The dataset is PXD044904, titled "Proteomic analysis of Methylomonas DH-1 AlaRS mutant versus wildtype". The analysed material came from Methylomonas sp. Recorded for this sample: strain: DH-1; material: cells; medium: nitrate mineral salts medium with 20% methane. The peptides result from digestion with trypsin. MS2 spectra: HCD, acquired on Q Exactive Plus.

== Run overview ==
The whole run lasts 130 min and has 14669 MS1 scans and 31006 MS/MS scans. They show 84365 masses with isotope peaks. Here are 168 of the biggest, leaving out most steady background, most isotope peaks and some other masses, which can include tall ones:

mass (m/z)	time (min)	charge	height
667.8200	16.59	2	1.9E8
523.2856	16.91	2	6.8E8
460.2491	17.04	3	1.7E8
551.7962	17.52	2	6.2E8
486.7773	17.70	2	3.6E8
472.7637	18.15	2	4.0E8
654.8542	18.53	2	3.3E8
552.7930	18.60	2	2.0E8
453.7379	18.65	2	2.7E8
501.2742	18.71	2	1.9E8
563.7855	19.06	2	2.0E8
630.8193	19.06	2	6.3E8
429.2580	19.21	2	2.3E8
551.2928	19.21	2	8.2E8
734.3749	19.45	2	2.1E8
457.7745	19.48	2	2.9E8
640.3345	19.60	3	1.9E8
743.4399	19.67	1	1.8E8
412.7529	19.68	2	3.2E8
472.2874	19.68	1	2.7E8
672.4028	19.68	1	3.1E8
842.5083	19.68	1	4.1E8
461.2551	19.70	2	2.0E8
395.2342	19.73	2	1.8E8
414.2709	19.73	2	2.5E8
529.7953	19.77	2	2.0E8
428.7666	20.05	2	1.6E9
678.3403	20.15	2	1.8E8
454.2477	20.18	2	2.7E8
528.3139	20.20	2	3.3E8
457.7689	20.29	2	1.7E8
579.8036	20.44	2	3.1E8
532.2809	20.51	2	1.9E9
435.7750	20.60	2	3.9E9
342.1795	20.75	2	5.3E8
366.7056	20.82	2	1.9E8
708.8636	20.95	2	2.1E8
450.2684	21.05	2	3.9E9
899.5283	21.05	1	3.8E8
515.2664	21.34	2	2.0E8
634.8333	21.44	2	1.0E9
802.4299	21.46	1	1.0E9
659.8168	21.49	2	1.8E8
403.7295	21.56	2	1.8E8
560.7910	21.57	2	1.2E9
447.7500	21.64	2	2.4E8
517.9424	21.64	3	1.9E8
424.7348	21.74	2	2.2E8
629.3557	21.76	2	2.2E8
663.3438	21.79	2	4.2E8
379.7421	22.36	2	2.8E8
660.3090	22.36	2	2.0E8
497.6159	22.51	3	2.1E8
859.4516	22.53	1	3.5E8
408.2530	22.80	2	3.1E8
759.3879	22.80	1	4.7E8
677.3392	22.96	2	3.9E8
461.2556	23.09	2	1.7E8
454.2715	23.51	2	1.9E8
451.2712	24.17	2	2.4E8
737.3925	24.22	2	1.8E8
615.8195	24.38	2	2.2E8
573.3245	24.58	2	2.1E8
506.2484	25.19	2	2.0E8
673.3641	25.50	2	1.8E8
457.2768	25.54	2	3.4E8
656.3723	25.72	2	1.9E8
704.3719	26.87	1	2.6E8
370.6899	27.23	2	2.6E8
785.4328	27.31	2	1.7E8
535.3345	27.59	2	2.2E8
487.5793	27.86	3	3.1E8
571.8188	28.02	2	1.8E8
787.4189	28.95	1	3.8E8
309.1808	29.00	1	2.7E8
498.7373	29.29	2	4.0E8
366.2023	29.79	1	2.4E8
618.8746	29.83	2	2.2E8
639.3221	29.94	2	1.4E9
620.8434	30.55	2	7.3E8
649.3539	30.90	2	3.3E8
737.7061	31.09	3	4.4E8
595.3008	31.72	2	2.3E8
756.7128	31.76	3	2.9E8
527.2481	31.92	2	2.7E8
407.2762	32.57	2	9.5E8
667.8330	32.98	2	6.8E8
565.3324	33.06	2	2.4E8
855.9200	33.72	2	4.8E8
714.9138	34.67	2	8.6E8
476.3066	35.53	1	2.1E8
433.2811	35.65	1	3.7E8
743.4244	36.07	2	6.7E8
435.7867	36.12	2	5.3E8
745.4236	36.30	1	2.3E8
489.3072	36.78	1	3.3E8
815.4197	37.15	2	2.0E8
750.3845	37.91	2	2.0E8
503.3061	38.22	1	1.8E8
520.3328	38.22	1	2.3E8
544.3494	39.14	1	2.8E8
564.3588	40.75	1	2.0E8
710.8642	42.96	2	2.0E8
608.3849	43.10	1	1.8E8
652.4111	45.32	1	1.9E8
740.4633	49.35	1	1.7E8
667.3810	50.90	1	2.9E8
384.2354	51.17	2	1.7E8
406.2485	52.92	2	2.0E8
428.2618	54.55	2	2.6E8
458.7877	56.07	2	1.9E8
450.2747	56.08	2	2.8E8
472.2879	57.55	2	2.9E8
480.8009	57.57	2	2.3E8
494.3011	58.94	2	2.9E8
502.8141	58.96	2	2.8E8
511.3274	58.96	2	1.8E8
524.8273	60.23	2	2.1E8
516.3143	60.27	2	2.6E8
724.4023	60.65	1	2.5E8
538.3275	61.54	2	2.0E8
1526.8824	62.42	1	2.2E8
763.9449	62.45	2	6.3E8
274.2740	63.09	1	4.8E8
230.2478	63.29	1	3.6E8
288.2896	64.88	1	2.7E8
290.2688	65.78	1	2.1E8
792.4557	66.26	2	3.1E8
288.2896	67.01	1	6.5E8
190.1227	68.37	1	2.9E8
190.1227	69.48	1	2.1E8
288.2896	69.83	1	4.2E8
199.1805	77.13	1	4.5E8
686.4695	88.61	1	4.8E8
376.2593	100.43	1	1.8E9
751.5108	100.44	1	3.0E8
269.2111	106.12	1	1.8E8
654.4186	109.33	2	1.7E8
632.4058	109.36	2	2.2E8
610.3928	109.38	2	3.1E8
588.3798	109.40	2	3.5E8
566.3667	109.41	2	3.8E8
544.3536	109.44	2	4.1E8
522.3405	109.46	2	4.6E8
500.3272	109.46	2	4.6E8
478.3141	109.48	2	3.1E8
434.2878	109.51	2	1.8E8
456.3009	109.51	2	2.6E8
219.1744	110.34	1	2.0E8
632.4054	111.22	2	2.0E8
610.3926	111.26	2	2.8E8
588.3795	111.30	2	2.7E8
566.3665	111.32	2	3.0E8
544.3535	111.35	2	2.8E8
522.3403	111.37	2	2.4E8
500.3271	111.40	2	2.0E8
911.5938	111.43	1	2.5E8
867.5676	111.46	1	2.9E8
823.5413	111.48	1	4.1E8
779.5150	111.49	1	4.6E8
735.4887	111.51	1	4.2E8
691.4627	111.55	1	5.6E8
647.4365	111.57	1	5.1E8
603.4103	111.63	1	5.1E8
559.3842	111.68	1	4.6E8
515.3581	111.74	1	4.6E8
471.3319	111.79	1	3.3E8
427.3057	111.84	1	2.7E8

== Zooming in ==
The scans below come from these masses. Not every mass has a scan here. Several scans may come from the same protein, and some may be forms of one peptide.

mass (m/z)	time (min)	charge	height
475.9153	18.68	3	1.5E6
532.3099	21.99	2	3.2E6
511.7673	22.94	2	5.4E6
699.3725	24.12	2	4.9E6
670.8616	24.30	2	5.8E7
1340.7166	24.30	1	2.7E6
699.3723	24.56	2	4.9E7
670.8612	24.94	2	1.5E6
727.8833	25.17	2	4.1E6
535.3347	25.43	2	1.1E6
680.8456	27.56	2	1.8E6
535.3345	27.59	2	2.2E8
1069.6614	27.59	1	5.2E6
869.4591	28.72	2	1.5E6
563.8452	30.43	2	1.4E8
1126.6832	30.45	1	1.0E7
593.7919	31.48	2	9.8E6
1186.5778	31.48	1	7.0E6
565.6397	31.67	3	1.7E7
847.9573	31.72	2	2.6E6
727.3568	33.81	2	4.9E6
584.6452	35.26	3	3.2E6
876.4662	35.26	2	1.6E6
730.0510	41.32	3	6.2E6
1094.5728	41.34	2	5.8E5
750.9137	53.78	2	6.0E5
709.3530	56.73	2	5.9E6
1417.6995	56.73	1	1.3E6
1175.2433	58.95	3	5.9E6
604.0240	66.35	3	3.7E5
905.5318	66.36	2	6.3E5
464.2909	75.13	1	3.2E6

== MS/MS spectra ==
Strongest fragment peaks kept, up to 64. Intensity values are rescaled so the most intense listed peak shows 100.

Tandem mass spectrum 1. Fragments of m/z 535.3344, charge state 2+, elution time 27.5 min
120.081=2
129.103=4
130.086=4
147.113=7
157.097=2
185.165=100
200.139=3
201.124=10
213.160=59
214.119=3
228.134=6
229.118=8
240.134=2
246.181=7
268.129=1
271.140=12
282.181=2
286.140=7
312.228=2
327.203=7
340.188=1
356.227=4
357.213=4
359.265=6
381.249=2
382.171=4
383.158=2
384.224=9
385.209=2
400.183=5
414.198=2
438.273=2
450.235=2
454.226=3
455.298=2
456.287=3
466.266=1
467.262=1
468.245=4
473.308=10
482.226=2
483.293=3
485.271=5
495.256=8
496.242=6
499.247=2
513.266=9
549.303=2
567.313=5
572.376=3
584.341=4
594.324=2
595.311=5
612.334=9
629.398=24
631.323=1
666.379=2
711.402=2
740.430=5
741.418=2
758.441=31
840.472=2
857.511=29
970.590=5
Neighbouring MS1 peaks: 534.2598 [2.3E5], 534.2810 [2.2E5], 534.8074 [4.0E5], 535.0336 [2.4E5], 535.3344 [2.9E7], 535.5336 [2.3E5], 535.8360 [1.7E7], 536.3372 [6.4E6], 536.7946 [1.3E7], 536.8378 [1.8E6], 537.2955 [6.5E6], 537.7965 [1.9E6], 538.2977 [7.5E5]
Peptide: VLVEGVNLVK 99%
Source protein: Large ribosomal subunit protein uL24 (rplX, A0A177N3F6, Methylomonas koyamae)
Fragment ions:
y1-18 129.103
y1-17 130.086
y1 147.113
internal-GV 157.097
a2 185.165
internal-NL-28 200.139
internal-VE-28 201.124
b2 213.160
internal-VN 214.119
internal-NL 228.134
internal-VE 229.118
y2 246.181
internal-VEG-18 268.129
internal-GVN 271.140
internal-VEG 286.140
b3 312.228
internal-VNL 327.203
y3 359.265
internal-GVNL 384.224
internal-VEGV 385.209
internal-EGVN 400.183
y4-18 455.298
y4 473.308
y5 572.376
y6 629.398
b7 711.402
y7-18 740.430
y7-17 741.418
y7 758.441
y8 857.511
y9 970.590

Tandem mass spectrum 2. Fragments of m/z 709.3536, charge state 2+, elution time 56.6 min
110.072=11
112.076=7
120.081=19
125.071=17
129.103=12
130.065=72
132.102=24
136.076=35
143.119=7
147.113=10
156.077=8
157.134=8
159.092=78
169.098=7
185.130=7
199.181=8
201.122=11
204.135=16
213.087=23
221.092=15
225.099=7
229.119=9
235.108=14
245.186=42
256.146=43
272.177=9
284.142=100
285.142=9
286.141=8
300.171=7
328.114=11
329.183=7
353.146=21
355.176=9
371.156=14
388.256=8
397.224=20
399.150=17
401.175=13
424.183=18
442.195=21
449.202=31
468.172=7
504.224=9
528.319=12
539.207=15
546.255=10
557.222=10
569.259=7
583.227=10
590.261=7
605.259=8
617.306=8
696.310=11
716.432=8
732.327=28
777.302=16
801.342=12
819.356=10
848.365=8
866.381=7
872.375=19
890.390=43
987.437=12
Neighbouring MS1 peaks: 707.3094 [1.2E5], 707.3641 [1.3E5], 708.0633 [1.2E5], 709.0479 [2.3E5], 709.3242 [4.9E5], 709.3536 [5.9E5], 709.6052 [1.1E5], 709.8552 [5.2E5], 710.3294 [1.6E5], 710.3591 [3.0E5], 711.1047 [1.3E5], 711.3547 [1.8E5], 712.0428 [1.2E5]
Peptide: YGIDPDASAPWLI 99%
Source protein: Pyruvate dehydrogenase E1 component (aceE, A0A177MVR5, Methylomonas koyamae)
Fragment ions:
y1 132.102
immonium Y 136.076
immonium W 159.092
b2 221.092
y2 245.186
internal-GID 286.141
internal-DPD 328.114
internal-APW 355.176
internal-PDAS 371.156
internal-PWL 397.224
internal-DPDA 399.150
internal-PDASA 442.195
b4 449.202
y4 528.319
b5 546.255
b7 732.327
b8-18 801.342
b8 819.356
b9-18 872.375
b9 890.390
b10 987.437

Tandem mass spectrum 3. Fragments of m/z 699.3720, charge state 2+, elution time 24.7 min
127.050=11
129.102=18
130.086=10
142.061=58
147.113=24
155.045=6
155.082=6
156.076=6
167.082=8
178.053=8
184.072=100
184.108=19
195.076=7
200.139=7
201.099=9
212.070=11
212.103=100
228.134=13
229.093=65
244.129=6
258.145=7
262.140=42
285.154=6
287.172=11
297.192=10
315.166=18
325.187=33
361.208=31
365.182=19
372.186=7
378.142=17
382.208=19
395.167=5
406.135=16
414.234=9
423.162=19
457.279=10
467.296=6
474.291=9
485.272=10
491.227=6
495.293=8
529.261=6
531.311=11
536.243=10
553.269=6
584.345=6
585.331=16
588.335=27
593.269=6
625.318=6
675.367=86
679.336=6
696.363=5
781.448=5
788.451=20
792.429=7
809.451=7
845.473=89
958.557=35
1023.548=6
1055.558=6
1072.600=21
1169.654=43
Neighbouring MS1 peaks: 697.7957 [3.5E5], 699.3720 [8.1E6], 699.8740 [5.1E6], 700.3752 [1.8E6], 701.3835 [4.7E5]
Peptide: [Carbamidomethyl]-GNPNLGISGGIVDK 35%
Source protein: Large ribosomal subunit protein uL24 (rplX, A0A177N3F6, Methylomonas koyamae), if the peptide is right
Fragment ions:
y1-18 129.102
y1-17 130.086
y1 147.113
internal-NP-28 184.108
internal-NL-28 200.139
a2 201.099
internal-NP 212.103
internal-NL 228.134
b2 229.093
y2-18 244.129
internal-GIS 258.145
y2 262.140
internal-NLG 285.154
internal-GISG 315.166
internal-PNL 325.187
y3 361.208
internal-PNLG 382.208
y9-18(2+) 414.234
b4-17 423.162
y4 474.291
internal-PNLGI 495.293
y5 531.311
b5-17 536.243
b5 553.269
y12(2+) 585.331
y6 588.335
b6-17 593.269
y7 675.367
y8 788.451
y9 845.473
y10 958.557
y11 1072.600
y12 1169.654

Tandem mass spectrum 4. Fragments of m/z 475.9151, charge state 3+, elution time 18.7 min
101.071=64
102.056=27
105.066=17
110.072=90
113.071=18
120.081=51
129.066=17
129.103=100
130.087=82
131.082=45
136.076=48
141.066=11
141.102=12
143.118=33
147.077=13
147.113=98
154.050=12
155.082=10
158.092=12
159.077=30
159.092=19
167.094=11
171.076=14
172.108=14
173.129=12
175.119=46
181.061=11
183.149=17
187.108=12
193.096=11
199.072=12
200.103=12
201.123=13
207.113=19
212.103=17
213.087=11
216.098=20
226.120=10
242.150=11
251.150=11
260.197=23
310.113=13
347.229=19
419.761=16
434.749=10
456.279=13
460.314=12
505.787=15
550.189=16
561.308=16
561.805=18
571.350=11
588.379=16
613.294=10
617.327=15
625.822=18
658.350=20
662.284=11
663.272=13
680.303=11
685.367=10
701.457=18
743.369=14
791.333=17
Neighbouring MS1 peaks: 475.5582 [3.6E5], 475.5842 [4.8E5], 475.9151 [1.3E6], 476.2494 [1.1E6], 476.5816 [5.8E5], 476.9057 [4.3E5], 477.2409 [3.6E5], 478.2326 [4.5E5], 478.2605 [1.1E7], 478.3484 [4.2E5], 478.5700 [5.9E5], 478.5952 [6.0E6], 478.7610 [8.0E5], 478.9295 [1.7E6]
Peptide: ASQEGDHIQLSIK 99%
Source protein: histidine kinase (EDE11_13419, A0ABY2CG60, Methylomonas methanica)
Fragment ions:
immonium Q 101.071
immonium E 102.056
immonium H 110.072
y1-18 129.103
y1-17 130.087
a2 131.082
b2-18 141.066
y1 147.113
b2 159.077
y2 260.197
internal-GDH 310.113
y3 347.229
y7(2+) 419.761
y4 460.314
y9(2+) 505.787
y10-18(2+) 561.308
y10-18(2+) 13C 561.805
y5-17 571.350
y11-17(2+) 625.822
y6 701.457

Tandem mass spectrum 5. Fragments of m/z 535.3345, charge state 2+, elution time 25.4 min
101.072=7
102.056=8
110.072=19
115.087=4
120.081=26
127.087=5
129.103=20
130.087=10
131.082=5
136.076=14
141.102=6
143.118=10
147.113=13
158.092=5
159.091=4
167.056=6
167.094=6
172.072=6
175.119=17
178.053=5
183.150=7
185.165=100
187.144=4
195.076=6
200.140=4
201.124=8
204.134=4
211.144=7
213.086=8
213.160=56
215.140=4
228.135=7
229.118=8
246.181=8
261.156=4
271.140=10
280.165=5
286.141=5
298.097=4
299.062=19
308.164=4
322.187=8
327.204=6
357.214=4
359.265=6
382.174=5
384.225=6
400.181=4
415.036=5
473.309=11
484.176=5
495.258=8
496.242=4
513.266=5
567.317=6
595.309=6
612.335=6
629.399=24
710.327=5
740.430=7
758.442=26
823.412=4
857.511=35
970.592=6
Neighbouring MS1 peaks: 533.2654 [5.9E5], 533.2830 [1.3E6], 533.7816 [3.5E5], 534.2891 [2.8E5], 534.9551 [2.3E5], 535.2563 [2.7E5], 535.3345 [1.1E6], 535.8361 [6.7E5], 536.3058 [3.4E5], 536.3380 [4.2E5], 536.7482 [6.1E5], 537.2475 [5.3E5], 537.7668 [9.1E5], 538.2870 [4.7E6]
Same precursor as scan 1, but 2 min earlier. Recurring here: that scan's y1, y2, y3, y4, y6, y7, y8 and y9.
Peptide: VLVEGVNLVK 99%
Source protein: Large ribosomal subunit protein uL24 (rplX, A0A177N3F6, Methylomonas koyamae)
Fragment ions:
immonium E 102.056
y1-18 129.103
y1-17 130.087
y1 147.113
a2 185.165
internal-NL-28 200.140
internal-VE-28 201.124
b2 213.160
internal-NL 228.135
internal-VE 229.118
y2 246.181
internal-GVN 271.140
internal-VEG 286.141
internal-VNL 327.204
y3 359.265
internal-GVNL 384.225
internal-EGVN 400.181
y4 473.309
y6 629.399
y7-18 740.430
y7 758.442
y8 857.511
y9 970.592

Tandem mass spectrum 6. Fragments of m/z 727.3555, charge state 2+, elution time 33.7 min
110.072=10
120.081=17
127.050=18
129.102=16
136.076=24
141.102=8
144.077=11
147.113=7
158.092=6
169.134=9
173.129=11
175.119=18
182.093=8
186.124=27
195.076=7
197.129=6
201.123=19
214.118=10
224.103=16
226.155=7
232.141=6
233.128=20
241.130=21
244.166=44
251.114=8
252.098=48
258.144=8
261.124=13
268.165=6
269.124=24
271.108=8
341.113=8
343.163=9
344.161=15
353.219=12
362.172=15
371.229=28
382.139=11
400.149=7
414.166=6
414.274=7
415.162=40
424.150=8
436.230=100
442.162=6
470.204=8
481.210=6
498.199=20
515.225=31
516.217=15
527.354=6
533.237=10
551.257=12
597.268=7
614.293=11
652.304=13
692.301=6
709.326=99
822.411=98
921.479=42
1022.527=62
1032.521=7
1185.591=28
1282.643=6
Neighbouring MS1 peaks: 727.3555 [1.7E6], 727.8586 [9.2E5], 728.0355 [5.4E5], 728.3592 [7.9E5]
Peptide: [Carbamidomethyl]-NPYTVLGTDGFGR 75%
Source protein: Pyruvate dehydrogenase E1 component (aceE, A0A177MVR5, Methylomonas koyamae), if the peptide is right
Fragment ions:
immonium F 120.081
immonium Y 136.076
a1 144.077
y1-17 158.092
internal-TV-28 173.129
y1 175.119
internal-TV 201.123
y2 232.141
internal-PY-28 233.128
a2 241.130
b2-18 251.114
b2-17 252.098
internal-PY 261.124
b2 269.124
internal-PYT-18 344.161
internal-PYT 362.172
internal-TVLG 371.229
b3-17 415.162
y4 436.230
b4-18 515.225
b4 533.237
y5 551.257
b5-18 614.293
y6 652.304
y7-17 692.301
y7 709.326
y8 822.411
y9 921.479
y10 1022.527
y11 1185.591
y12 1282.643

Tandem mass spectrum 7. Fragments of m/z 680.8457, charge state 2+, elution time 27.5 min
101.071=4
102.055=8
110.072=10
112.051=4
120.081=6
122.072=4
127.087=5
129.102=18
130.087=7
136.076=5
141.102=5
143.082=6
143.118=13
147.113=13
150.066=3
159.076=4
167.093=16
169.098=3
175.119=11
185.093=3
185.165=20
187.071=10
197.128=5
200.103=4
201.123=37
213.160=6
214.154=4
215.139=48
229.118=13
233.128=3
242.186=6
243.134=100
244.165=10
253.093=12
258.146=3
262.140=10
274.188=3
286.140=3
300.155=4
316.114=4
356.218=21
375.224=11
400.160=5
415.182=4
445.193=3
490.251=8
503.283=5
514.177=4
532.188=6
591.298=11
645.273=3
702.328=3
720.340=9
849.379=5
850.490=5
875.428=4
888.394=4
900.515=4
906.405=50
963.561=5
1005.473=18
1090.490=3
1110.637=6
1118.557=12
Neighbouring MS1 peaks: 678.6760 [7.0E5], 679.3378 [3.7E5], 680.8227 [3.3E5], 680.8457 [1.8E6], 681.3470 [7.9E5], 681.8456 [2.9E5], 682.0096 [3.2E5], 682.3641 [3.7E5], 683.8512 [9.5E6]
Peptide: LELVGEETDLDK 99%
Source protein: histidine kinase (EDE11_13419, A0ABY2CG60, Methylomonas methanica)
Fragment ions:
immonium E 102.055
y1-18 129.102
y1-17 130.087
y1 147.113
internal-GE-28 159.076
internal-LV-28 185.165
internal-GE 187.071
internal-DL-28 201.123
internal-LV 213.160
a2 215.139
internal-DL 229.118
b2 243.134
y2 262.140
internal-VGE 286.140
internal-GEE 316.114
b3 356.218
y3 375.224
internal-VGEE 415.182
y8-17(2+) 445.193
y4 490.251
y5 591.298
y6-18 702.328
y6 720.340
y7 849.379
y8-18 888.394
y8 906.405
y9 1005.473
y10 1118.557

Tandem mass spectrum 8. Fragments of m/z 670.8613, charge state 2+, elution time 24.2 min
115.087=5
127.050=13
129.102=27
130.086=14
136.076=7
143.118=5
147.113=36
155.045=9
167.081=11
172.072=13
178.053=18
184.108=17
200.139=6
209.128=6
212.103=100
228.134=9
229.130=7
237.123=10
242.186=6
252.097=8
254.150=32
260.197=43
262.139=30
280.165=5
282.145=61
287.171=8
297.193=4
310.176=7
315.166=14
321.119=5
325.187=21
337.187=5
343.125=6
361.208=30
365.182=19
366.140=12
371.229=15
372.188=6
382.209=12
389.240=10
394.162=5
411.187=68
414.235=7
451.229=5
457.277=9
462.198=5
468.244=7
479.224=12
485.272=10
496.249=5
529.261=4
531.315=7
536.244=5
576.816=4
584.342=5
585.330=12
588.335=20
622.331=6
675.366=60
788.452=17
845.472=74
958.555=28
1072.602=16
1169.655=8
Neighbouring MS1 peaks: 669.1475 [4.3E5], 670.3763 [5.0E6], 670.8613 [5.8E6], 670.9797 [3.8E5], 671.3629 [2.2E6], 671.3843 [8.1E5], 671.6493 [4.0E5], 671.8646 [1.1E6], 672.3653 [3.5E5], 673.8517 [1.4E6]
Peptide: GNPNLGISGGIVDK 99%
Source protein: Large ribosomal subunit protein uL24 (rplX, A0A177N3F6, Methylomonas koyamae)
Fragment ions:
y1-18 129.102
y1-17 130.086
y1 147.113
b2-17 155.045
b2 172.072
internal-GGI 228.134
b3-17 252.097
y2 262.139
internal-GISG 315.166
internal-PNL 325.187
y3 361.208
b4-17 366.140
internal-LGIS 371.229
internal-PNLG 382.209
y9-18(2+) 414.235
b5-17 479.224
b5 496.249
y5 531.315
b6-17 536.244
y12-17(2+) 576.816
y12(2+) 585.330
y6 588.335
y7 675.366
y8 788.452
y9 845.472
y10 958.555
y11 1072.602
y12 1169.655

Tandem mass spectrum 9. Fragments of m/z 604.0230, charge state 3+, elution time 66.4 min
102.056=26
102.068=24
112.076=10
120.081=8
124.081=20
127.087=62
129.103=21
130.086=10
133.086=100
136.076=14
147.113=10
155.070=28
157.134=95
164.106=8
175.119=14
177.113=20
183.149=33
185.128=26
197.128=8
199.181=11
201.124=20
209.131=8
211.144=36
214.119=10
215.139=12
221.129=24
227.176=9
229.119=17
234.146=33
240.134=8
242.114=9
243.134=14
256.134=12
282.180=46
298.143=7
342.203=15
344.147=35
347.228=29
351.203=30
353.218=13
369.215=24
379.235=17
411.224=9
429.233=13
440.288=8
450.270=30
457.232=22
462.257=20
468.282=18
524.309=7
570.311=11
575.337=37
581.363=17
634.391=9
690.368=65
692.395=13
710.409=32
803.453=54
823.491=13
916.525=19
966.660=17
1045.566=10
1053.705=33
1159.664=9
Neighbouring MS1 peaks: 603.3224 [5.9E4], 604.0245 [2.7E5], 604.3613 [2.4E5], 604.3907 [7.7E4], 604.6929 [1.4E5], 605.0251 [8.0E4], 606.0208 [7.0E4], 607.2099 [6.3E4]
Peptide: ALPLASVLEILDLDLSK 99%
Source protein: histidine kinase (EDE11_13419, A0ABY2CG60, Methylomonas methanica)
Fragment ions:
immonium E 102.056
y1-18 129.103
y1-17 130.086
y1 147.113
a2 157.134
b2 185.128
y2 234.146
b3 282.180
internal-VLE 342.203
internal-DLD 344.147
y3 347.228
internal-PLAS 369.215
internal-SVLE 429.233
internal-LDLD 457.232
y4 462.257
internal-PLASV 468.282
y5 575.337
internal-PLASVL 581.363
b7-18 634.391
y6 690.368
y7 803.453
y8 916.525
y9 1045.566

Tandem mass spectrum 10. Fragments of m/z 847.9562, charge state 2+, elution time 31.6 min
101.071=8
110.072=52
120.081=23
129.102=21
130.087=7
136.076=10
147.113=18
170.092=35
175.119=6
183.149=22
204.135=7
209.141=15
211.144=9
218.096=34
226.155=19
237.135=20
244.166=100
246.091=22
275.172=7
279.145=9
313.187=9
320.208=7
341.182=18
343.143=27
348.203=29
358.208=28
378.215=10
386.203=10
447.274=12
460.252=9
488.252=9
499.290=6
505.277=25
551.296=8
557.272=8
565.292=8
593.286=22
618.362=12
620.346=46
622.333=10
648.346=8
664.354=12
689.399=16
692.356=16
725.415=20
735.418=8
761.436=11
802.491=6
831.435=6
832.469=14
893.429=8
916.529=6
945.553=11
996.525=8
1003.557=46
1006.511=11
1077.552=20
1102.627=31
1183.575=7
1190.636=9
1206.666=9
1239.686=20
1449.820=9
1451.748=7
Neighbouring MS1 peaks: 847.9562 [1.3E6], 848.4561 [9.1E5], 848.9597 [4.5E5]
Peptide: NMPIHVSNIAIFNPK 99%
Source protein: Large ribosomal subunit protein uL24 (rplX, A0A177N3F6, Methylomonas koyamae)
Fragment ions:
immonium H 110.072
immonium F 120.081
y1-18 129.102
y1-17 130.087
y1 147.113
internal-PI-28 183.149
internal-HV-28 209.141
internal-PI 211.144
a2 218.096
y2-18 226.155
internal-HV 237.135
y2 244.166
b2 246.091
y3-17 341.182
b3 343.143
internal-PIH 348.203
y3 358.208
internal-SNIA 386.203
internal-PIHV 447.274
y4-17 488.252
y4 505.277
a5 565.292
b5 593.286
y5 618.362
y11(2+) 620.346
internal-PIHVSN 648.346
y6 689.399
b6 692.356
y13(2+) 725.415
b8 893.429
y8 916.529
y9 1003.557
b9 1006.511
b10 1077.552
y10 1102.627
b11 1190.636
y11 1239.686
y13 1449.820
b13 1451.748

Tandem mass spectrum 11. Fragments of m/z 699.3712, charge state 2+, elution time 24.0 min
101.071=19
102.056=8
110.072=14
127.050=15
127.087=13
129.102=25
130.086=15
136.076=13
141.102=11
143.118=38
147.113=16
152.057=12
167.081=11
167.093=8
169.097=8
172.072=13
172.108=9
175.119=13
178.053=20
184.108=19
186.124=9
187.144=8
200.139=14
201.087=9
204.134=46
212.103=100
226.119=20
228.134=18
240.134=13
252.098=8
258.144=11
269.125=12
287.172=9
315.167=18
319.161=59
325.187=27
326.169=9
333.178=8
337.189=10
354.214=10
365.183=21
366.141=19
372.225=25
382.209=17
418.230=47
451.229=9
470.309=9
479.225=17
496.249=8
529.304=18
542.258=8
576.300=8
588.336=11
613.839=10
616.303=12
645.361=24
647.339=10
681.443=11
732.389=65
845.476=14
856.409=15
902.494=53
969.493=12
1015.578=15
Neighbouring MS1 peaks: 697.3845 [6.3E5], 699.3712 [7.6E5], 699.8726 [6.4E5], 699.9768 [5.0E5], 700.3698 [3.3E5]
Compared with scan 8, this peptide measures about 57.02 Da heavier. The peaks in common include that scan's b2, b5 and y1. Shifted by that mass: scan 8's y2 to 319.161, y3 to 418.230, y5 to 588.336, y6 to 645.361, y7 to 732.389.
Peptide: GNPNLGISGGIVD[Carbamidomethyl]K 75%
Source protein: Large ribosomal subunit protein uL24 (rplX, A0A177N3F6, Methylomonas koyamae), if the peptide is right
Fragment ions:
y1-18 129.102
y1-17 130.086
y1 147.113
b2 172.072
internal-GGI 228.134
internal-GIS-18 240.134
b3-17 252.098
internal-GIS 258.144
b3 269.125
internal-GISG 315.167
y2 319.161
internal-PNL 325.187
b4-17 366.141
internal-PNLG 382.209
y3 418.230
b5-17 479.225
b5 496.249
y5 588.336
y12(2+) 613.839
y6 645.361
y7 732.389
y8 845.476
y9 902.494
y10 1015.578

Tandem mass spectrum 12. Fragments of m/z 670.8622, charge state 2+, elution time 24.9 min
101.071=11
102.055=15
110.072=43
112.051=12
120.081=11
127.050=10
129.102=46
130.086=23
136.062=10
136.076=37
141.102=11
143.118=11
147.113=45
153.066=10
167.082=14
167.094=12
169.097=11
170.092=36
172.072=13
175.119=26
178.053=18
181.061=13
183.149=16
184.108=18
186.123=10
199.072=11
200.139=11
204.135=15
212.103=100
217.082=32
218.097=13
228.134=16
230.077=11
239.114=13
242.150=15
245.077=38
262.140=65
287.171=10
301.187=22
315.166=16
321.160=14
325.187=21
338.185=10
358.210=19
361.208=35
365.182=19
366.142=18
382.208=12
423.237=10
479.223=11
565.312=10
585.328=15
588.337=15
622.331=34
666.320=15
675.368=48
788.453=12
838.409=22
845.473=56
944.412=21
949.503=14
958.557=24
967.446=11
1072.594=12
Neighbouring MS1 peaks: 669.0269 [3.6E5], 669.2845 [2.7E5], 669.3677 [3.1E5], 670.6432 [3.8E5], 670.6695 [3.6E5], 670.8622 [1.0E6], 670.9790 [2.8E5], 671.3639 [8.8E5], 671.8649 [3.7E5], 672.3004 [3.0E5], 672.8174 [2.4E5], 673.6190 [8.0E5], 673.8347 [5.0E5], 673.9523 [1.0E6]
The same precursor as scan 8. The peaks in common include scan 8's y3, y6, y7, y8, y9, y10, y11 and y12(2+).
Peptide: GNPNLGISGGIVDK 99%
Source protein: Large ribosomal subunit protein uL24 (rplX, A0A177N3F6, Methylomonas koyamae)
Fragment ions:
y1-18 129.102
y1-17 130.086
y1 147.113
b2 172.072
internal-GGI 228.134
y2 262.140
internal-GISG 315.166
internal-PNL 325.187
y7(2+) 338.185
y3 361.208
b4-17 366.142
internal-PNLG 382.208
y9(2+) 423.237
b5-17 479.223
y12(2+) 585.328
y6 588.337
y7 675.368
y8 788.453
y9 845.473
y10 958.557
y11 1072.594

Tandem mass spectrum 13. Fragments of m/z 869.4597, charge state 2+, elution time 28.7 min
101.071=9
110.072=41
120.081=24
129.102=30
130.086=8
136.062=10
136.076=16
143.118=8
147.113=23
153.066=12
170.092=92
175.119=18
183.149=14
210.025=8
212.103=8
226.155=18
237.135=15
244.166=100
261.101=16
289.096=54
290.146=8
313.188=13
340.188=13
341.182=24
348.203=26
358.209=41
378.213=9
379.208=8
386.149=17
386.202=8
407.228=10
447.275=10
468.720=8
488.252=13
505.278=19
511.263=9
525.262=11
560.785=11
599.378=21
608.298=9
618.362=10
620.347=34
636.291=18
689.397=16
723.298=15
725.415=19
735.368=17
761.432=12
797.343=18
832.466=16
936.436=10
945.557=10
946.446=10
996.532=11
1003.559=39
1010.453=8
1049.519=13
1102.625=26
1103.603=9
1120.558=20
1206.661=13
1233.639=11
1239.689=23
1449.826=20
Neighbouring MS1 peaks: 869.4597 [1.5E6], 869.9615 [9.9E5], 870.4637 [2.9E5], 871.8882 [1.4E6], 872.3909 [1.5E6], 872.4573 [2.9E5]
Relative to scan 10, this peptide measures about 43.01 Da heavier. The peaks in common include scan 10's y5, y6, y9, y10, y11, y11(2+), y13 and y13(2+). Shifted by that mass: that scan's b2 to 289.096, b3 to 386.149, b5 to 636.291, b6 to 735.368, b8 to 936.436.
Peptide: [Carbamyl]-NMPIHVSNIAIFNPK 80%
Source protein: Large ribosomal subunit protein uL24 (rplX, A0A177N3F6, Methylomonas koyamae), if the peptide is right
Fragment ions:
immonium H 110.072
immonium F 120.081
y1-18 129.102
y1-17 130.086
y1 147.113
internal-NP 212.103
y2-18 226.155
internal-HV 237.135
y2 244.166
a2 261.101
b2 289.096
y3-17 341.182
internal-PIH 348.203
y3 358.209
b3 386.149
internal-SNIA 386.202
internal-PIHV 447.275
b8(2+) 468.720
y4-17 488.252
y4 505.278
b9(2+) 525.262
b10(2+) 560.785
a5 608.298
y5 618.362
y11(2+) 620.347
b5 636.291
y6 689.397
y13(2+) 725.415
b6 735.368
b8 936.436
y9 1003.559
b9 1049.519
y10 1102.625
b10 1120.558
b11 1233.639
y11 1239.689
y13 1449.826

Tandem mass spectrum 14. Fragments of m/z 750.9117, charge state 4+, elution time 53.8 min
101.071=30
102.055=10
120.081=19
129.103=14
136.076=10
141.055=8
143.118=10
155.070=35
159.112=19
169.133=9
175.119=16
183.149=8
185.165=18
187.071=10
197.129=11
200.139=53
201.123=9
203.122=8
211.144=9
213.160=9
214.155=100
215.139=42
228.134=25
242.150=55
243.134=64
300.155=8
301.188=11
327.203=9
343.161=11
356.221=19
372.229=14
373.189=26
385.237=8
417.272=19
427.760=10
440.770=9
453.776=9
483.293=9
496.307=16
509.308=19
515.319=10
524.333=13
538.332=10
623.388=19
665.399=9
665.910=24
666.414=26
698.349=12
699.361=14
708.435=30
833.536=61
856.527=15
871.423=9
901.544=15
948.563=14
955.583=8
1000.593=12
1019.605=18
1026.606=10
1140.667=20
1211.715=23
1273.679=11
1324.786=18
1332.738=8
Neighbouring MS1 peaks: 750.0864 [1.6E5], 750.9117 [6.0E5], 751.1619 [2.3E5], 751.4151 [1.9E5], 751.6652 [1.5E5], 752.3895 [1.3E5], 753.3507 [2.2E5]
Peptide: LELVGEETDLDKNLVEALADPLVHLVR 90%
Source protein: histidine kinase (EDE11_13419, A0ABY2CG60, Methylomonas methanica)
Fragment ions:
immonium E 102.055
y1 175.119
a2 215.139
b2 243.134
internal-VEA 300.155
internal-NLV 327.203
b3 356.221
y7(2+) 417.272
y4 524.333
y5 623.388
y7 833.536
y8 948.563
y9 1019.605
y23(2+) 1273.679

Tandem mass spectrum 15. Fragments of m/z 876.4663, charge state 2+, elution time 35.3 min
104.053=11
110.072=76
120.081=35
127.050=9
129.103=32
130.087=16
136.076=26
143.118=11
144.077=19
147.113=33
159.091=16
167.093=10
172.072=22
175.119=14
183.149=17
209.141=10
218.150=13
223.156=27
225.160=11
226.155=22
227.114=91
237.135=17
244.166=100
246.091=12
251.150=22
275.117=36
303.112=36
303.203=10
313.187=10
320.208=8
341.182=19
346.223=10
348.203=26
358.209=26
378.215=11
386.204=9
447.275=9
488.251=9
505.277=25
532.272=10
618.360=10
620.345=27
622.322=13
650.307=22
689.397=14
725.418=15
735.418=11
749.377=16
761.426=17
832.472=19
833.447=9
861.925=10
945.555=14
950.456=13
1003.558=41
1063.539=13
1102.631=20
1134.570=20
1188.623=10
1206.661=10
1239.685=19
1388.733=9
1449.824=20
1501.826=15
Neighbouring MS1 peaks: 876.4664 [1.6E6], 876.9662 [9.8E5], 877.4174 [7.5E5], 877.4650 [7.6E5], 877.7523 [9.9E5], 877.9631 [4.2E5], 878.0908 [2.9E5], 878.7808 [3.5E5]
Compared with scan 10, this peptide measures about 57.02 Da heavier. The peaks in common include scan 10's y5, y6, y9, y10, y11, y11(2+), y13 and y13(2+). Shifted by that mass: that scan's b2 to 303.112, b5 to 650.307, b6 to 749.377, b8 to 950.456, b9 to 1063.539.
Peptide: [Carbamidomethyl]-NMPIHVSNIAIFNPK 85%
Source protein: Large ribosomal subunit protein uL24 (rplX, A0A177N3F6, Methylomonas koyamae)
Fragment ions:
immonium M 104.053
immonium H 110.072
immonium F 120.081
y1-18 129.103
y1-17 130.087
a1 144.077
y1 147.113
b1 172.072
internal-HV-28 209.141
internal-IH-28 223.156
y2-18 226.155
internal-HV 237.135
y2 244.166
internal-IH 251.150
a2 275.117
b2 303.112
y3-17 341.182
internal-PIH 348.203
y3 358.209
internal-SNIA 386.204
internal-PIHV 447.275
y4-17 488.251
y4 505.277
b9(2+) 532.272
y5 618.360
y11(2+) 620.345
b5 650.307
y6 689.397
y13(2+) 725.418
b6 749.377
b8 950.456
y9 1003.558
b9 1063.539
y10 1102.631
b10 1134.570
y11 1239.685
y13 1449.824

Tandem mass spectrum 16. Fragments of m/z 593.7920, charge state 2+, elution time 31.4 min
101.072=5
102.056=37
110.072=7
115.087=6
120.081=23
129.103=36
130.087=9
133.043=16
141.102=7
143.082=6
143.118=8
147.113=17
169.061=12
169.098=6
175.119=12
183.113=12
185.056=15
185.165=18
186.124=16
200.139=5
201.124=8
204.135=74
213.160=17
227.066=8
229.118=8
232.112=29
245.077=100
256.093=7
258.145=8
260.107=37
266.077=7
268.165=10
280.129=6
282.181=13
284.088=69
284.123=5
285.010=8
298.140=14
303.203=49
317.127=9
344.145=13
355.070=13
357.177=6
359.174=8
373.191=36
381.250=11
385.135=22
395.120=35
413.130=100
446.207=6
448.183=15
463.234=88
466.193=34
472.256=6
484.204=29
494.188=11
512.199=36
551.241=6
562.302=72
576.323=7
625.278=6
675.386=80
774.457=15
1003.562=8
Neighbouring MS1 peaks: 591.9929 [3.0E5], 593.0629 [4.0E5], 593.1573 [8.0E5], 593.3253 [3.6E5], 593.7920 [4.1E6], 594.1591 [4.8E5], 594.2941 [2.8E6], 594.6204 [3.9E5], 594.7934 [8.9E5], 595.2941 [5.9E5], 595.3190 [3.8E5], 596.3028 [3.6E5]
Peptide: [Gln->pyro-Glu]-QGDEVIVC[Carbamidomethyl]VGK 99%
Source protein: Large ribosomal subunit protein uL24 (rplX, A0A177N3F6, Methylomonas koyamae)
Fragment ions:
immonium Q 101.072
immonium E 102.056
y1-18 129.103
y1-17 130.087
immonium C(cam) 133.043
y1 147.113
b2 169.061
internal-VI-28 185.165
y2-18 186.124
internal-EV-28 201.124
y2 204.135
internal-VI 213.160
internal-DE-18 227.066
internal-EV 229.118
internal-VC[Carbamidomethyl]-28 232.112
internal-DE 245.077
a3 256.093
internal-VC[Carbamidomethyl] 260.107
b3-18 266.077
b3 284.088
y3 303.203
internal-C[Carbamidomethyl]VG 317.127
internal-DEV 344.145
internal-VC[Carbamidomethyl]V 359.174
internal-IVC[Carbamidomethyl] 373.191
a4 385.135
b4-18 395.120
b4 413.130
y4-17 446.207
y4 463.234
internal-VIVC[Carbamidomethyl] 472.256
a5 484.204
b5-18 494.188
b5 512.199
y5 562.302
b6 625.278
y6 675.386
y7 774.457

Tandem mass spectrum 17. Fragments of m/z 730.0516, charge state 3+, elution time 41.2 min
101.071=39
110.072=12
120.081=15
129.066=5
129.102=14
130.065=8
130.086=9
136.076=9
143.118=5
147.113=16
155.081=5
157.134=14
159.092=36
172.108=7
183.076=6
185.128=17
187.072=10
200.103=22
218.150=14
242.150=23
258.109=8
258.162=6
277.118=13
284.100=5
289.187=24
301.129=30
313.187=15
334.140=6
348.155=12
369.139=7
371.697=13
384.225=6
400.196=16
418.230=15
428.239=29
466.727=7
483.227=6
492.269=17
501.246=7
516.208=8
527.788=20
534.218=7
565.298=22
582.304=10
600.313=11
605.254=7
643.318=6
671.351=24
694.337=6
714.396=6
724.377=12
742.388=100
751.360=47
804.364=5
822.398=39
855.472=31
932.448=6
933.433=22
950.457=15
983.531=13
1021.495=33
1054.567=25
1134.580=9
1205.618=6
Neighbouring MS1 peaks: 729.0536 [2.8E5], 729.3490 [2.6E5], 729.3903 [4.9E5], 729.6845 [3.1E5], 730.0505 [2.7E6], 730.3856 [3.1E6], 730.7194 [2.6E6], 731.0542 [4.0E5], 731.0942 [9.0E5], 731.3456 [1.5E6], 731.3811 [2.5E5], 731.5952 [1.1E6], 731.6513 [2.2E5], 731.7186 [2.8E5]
Peptide: YHVTVAALQALAQAGEFEAAK 99%
Source protein: Pyruvate dehydrogenase E1 component (aceE, A0A177MVR5, Methylomonas koyamae)
Fragment ions:
immonium Q 101.071
immonium H 110.072
immonium F 120.081
internal-AG 129.066
y1-18 129.102
y1-17 130.086
immonium Y 136.076
y1 147.113
internal-AL-28 157.134
internal-QA-28 172.108
internal-AL 185.128
internal-GE 187.072
internal-QA 200.103
y2 218.150
internal-LQ 242.150
internal-AGE 258.109
internal-EF 277.118
y3 289.187
b2 301.129
internal-ALQ 313.187
internal-GEF 334.140
internal-FEA 348.155
b7(2+) 371.697
internal-AALQ 384.225
b3 400.196
y4 418.230
b8(2+) 428.239
y9-18(2+) 466.727
b9(2+) 492.269
b4 501.246
b10(2+) 527.788
y5 565.298
b5-18 582.304
b5 600.313
b6 671.351
y6 694.337
a7 714.396
precursor-17(3+) 724.377
b7 742.388
y7 751.360
y8 822.398
b8 855.472
y9-18 932.448
y9-17 933.433
y9 950.457
b9 983.531
y10 1021.495
b10 1054.567
y11 1134.580
y12 1205.618

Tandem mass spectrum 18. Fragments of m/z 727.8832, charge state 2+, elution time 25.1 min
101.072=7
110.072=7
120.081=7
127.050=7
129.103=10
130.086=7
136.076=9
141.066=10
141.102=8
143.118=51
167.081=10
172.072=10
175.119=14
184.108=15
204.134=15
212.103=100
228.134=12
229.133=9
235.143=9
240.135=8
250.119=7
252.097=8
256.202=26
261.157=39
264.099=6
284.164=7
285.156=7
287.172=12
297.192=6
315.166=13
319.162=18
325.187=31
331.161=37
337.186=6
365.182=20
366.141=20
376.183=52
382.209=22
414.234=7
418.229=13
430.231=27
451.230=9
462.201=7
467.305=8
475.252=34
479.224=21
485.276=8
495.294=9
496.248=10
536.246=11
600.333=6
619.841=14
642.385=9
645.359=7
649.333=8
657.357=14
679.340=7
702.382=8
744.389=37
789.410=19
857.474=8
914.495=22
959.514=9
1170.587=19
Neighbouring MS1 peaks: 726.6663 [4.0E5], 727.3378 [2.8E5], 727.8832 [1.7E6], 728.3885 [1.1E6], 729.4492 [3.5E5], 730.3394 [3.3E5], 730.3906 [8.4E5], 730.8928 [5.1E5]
Relative to scan 12, the neutral mass is about 114.04 Da heavier. Shared peaks include scan 12's b2. Moved by the same mass: that scan's y1 to 261.157 (y2 here), y2 to 376.183 (y3 here), y3 to 475.252 (y4 here), y6 to 702.382 (y7 here), y7 to 789.410 (y8 here).
Peptide: GNPNLGISGGIVDKN 98%
Source protein: Large ribosomal subunit protein uL24 (rplX, A0A177N3F6, Methylomonas koyamae)
Fragment ions:
b2 172.072
internal-GGI 228.134
b3-17 252.097
y2 261.157
internal-NLG 285.156
internal-GISG 315.166
internal-PNL 325.187
b4-17 366.141
y3 376.183
internal-PNLG 382.209
y4 475.252
b5-17 479.224
internal-PNLGI 495.294
b5 496.248
b6-17 536.246
y6 645.359
b7-17 649.333
y7 702.382
y8 789.410
y10 959.514

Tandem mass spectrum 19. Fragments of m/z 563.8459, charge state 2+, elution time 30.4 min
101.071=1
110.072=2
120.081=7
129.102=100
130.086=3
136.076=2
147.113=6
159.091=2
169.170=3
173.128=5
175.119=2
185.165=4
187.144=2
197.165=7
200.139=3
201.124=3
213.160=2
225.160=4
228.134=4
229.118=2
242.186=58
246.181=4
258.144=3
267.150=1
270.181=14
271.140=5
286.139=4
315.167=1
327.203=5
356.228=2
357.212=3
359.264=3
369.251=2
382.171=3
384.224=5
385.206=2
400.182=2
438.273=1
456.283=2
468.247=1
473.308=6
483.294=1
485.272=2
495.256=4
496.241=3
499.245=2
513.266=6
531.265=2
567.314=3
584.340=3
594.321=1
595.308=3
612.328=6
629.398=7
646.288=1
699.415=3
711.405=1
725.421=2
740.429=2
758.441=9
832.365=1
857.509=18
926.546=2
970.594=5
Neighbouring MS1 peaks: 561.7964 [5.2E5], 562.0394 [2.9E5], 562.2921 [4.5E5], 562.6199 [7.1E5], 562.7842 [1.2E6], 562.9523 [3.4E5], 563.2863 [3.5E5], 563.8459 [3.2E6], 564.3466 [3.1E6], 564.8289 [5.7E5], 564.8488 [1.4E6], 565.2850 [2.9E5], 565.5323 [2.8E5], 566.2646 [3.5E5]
Compared with scan 5, this peptide measures about 57.02 Da heavier. The peaks in common include that scan's y1, y2, y3, y4, y6, y7, y8 and y9. Moved by the same mass: that scan's b2 to 270.181.
Peptide: [Carbamidomethyl]-VLVEGVNLVK 90%
Source protein: Large ribosomal subunit protein uL24 (rplX, A0A177N3F6, Methylomonas koyamae)
Fragment ions:
a1 129.102
y1-17 130.086
y1 147.113
internal-LV-28 185.165
internal-NL-28 200.139
internal-VE-28 201.124
internal-LV 213.160
internal-NL 228.134
internal-VE 229.118
a2 242.186
y2 246.181
b2 270.181
internal-GVN 271.140
internal-VEG 286.139
internal-VNL 327.203
y3 359.264
b3 369.251
internal-GVNL 384.224
internal-VEGV 385.206
internal-EGVN 400.182
y4-17 456.283
y4 473.308
y6 629.398
y7-18 740.429
y7 758.441
y8 857.509
y9 970.594

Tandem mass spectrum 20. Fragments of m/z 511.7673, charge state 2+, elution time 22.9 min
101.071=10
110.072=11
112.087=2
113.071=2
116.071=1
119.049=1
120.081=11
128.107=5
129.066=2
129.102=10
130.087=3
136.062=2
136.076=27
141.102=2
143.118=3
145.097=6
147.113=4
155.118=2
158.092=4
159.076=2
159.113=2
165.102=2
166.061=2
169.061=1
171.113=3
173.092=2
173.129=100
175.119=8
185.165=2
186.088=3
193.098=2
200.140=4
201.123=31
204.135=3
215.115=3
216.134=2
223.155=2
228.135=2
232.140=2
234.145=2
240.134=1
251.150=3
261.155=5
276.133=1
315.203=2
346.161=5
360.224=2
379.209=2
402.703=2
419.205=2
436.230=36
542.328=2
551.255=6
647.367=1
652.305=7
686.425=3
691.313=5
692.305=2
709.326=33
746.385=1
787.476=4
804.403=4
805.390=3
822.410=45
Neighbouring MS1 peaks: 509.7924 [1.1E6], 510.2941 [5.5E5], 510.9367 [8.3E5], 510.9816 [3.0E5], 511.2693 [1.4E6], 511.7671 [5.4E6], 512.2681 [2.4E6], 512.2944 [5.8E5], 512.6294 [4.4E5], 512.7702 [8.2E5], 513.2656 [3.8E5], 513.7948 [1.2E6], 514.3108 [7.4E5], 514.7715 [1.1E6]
Peptide: TVLGTDGFGR 99%
Source protein: Pyruvate dehydrogenase E1 component (aceE, A0A177MVR5, Methylomonas koyamae)
Fragment ions:
immonium R-17 112.087
immonium F 120.081
internal-LG-28 143.118
y1-17 158.092
internal-GT 159.076
internal-LG 171.113
a2 173.129
y1 175.119
b2 201.123
y2-17 215.115
y2 232.140
y5(2+) 276.133
y7-18(2+) 346.161
y3 379.209
y8-18(2+) 402.703
y4-17 419.205
y4 436.230
y5 551.255
y6 652.305
y7-18 691.313
y7-17 692.305
y7 709.326
y8-18 804.403
y8-17 805.390
y8 822.410

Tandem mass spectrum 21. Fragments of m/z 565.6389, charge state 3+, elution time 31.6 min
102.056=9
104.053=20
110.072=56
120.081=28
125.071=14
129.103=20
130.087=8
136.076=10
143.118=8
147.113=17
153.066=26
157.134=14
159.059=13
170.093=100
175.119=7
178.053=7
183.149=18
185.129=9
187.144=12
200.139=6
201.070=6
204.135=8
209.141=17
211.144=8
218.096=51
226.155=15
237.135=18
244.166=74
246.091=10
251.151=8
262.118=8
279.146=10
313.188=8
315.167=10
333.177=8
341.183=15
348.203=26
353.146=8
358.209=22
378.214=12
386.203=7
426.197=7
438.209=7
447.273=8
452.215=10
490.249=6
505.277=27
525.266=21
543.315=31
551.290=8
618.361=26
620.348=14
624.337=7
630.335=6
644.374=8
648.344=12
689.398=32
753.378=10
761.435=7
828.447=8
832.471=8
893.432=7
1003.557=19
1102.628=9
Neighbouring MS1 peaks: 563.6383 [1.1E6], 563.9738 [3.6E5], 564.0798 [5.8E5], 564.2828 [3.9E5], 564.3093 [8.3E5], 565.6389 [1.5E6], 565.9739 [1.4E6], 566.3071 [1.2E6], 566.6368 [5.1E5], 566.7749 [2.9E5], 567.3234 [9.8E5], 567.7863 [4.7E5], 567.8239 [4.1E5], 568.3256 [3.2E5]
Same neutral mass as scan 10, in a different charge state and at about the same time. Shared peaks include that scan's y2, y3, y4, y5, y6, y9, y10 and y11(2+).
Peptide: NMPIHVSNIAIFNPK 99%
Source protein: Large ribosomal subunit protein uL24 (rplX, A0A177N3F6, Methylomonas koyamae)
Fragment ions:
immonium M 104.053
immonium H 110.072
immonium F 120.081
y1-18 129.103
y1-17 130.087
y1 147.113
internal-IA-28 157.134
internal-PI-28 183.149
internal-IA 185.129
internal-HV-28 209.141
internal-PI 211.144
a2 218.096
y2-18 226.155
internal-HV 237.135
y2 244.166
b2 246.091
internal-IH 251.151
internal-FN 262.118
internal-SNI 315.167
y3-17 341.183
internal-PIH 348.203
y3 358.209
internal-SNIA 386.203
internal-HVSN 438.209
internal-PIHV 447.273
y4 505.277
y5 618.361
y11(2+) 620.348
internal-PIHVSN 648.344
y6 689.398
b8 893.432
y9 1003.557
y10 1102.628

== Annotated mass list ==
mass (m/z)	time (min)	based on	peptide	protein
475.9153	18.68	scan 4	ASQEGDHIQLSIK	histidine kinase (A0ABY2CG60)
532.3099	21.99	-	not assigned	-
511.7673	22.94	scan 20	TVLGTDGFGR	aceE
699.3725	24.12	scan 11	GNPNLGISGGIVD[Carbamidomethyl]K (uncertain)	rplX, if the peptide is right
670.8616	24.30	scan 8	GNPNLGISGGIVDK	rplX
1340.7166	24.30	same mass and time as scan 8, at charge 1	GNPNLGISGGIVDK	rplX
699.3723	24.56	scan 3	[Carbamidomethyl]-GNPNLGISGGIVDK (only a guess)	rplX, if the peptide is right
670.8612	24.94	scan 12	GNPNLGISGGIVDK	rplX
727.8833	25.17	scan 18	GNPNLGISGGIVDKN	rplX
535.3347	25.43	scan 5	VLVEGVNLVK	rplX
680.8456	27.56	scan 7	LELVGEETDLDK	histidine kinase (A0ABY2CG60)
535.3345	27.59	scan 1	VLVEGVNLVK	rplX
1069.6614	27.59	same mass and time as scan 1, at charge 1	VLVEGVNLVK	rplX
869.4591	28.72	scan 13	[Carbamyl]-NMPIHVSNIAIFNPK (uncertain)	rplX, if the peptide is right
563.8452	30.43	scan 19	[Carbamidomethyl]-VLVEGVNLVK	rplX
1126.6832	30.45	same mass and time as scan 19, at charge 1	[Carbamidomethyl]-VLVEGVNLVK	rplX
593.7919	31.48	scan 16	[Gln->pyro-Glu]-QGDEVIVC[Carbamidomethyl]VGK	rplX
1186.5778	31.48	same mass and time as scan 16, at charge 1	[Gln->pyro-Glu]-QGDEVIVC[Carbamidomethyl]VGK	rplX
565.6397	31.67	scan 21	NMPIHVSNIAIFNPK	rplX
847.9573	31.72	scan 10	NMPIHVSNIAIFNPK	rplX
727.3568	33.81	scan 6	[Carbamidomethyl]-NPYTVLGTDGFGR (uncertain)	aceE, if the peptide is right
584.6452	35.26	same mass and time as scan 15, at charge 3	[Carbamidomethyl]-NMPIHVSNIAIFNPK	rplX
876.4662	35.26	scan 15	[Carbamidomethyl]-NMPIHVSNIAIFNPK	rplX
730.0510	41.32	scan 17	YHVTVAALQALAQAGEFEAAK	aceE
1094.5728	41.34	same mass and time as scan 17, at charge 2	YHVTVAALQALAQAGEFEAAK	aceE
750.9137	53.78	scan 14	LELVGEETDLDKNLVEALADPLVHLVR	histidine kinase (A0ABY2CG60)
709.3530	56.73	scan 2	YGIDPDASAPWLI	aceE
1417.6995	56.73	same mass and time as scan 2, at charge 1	YGIDPDASAPWLI	aceE
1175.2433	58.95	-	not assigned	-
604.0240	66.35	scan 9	ALPLASVLEILDLDLSK	histidine kinase (A0ABY2CG60)
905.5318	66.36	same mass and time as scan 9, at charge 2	ALPLASVLEILDLDLSK	histidine kinase (A0ABY2CG60)
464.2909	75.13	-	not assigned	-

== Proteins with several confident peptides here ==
- Scans 1, 5, 8, 10, 12, 15, 16, 18, 19 and 21: 5 peptides of Large ribosomal subunit protein uL24 (rplX, A0A177N3F6, Methylomonas koyamae). These scans cover residues 6-16, 33-42 and 47-75 of its 105 residues. Scans 3, 11 and 13 may belong here too.
- Scans 2, 17 and 20: 3 peptides of Pyruvate dehydrogenase E1 component (aceE, A0A177MVR5, Methylomonas koyamae). These scans cover residues 825-834, 850-870 and 878-890 of its 890 residues. Scan 6 may belong here too.
- Scans 4, 7, 9 and 14: 4 peptides of histidine kinase (EDE11_13419, A0ABY2CG60, Methylomonas methanica). These scans cover residues 442-468, 496-508 and 617-633 of its 739 residues.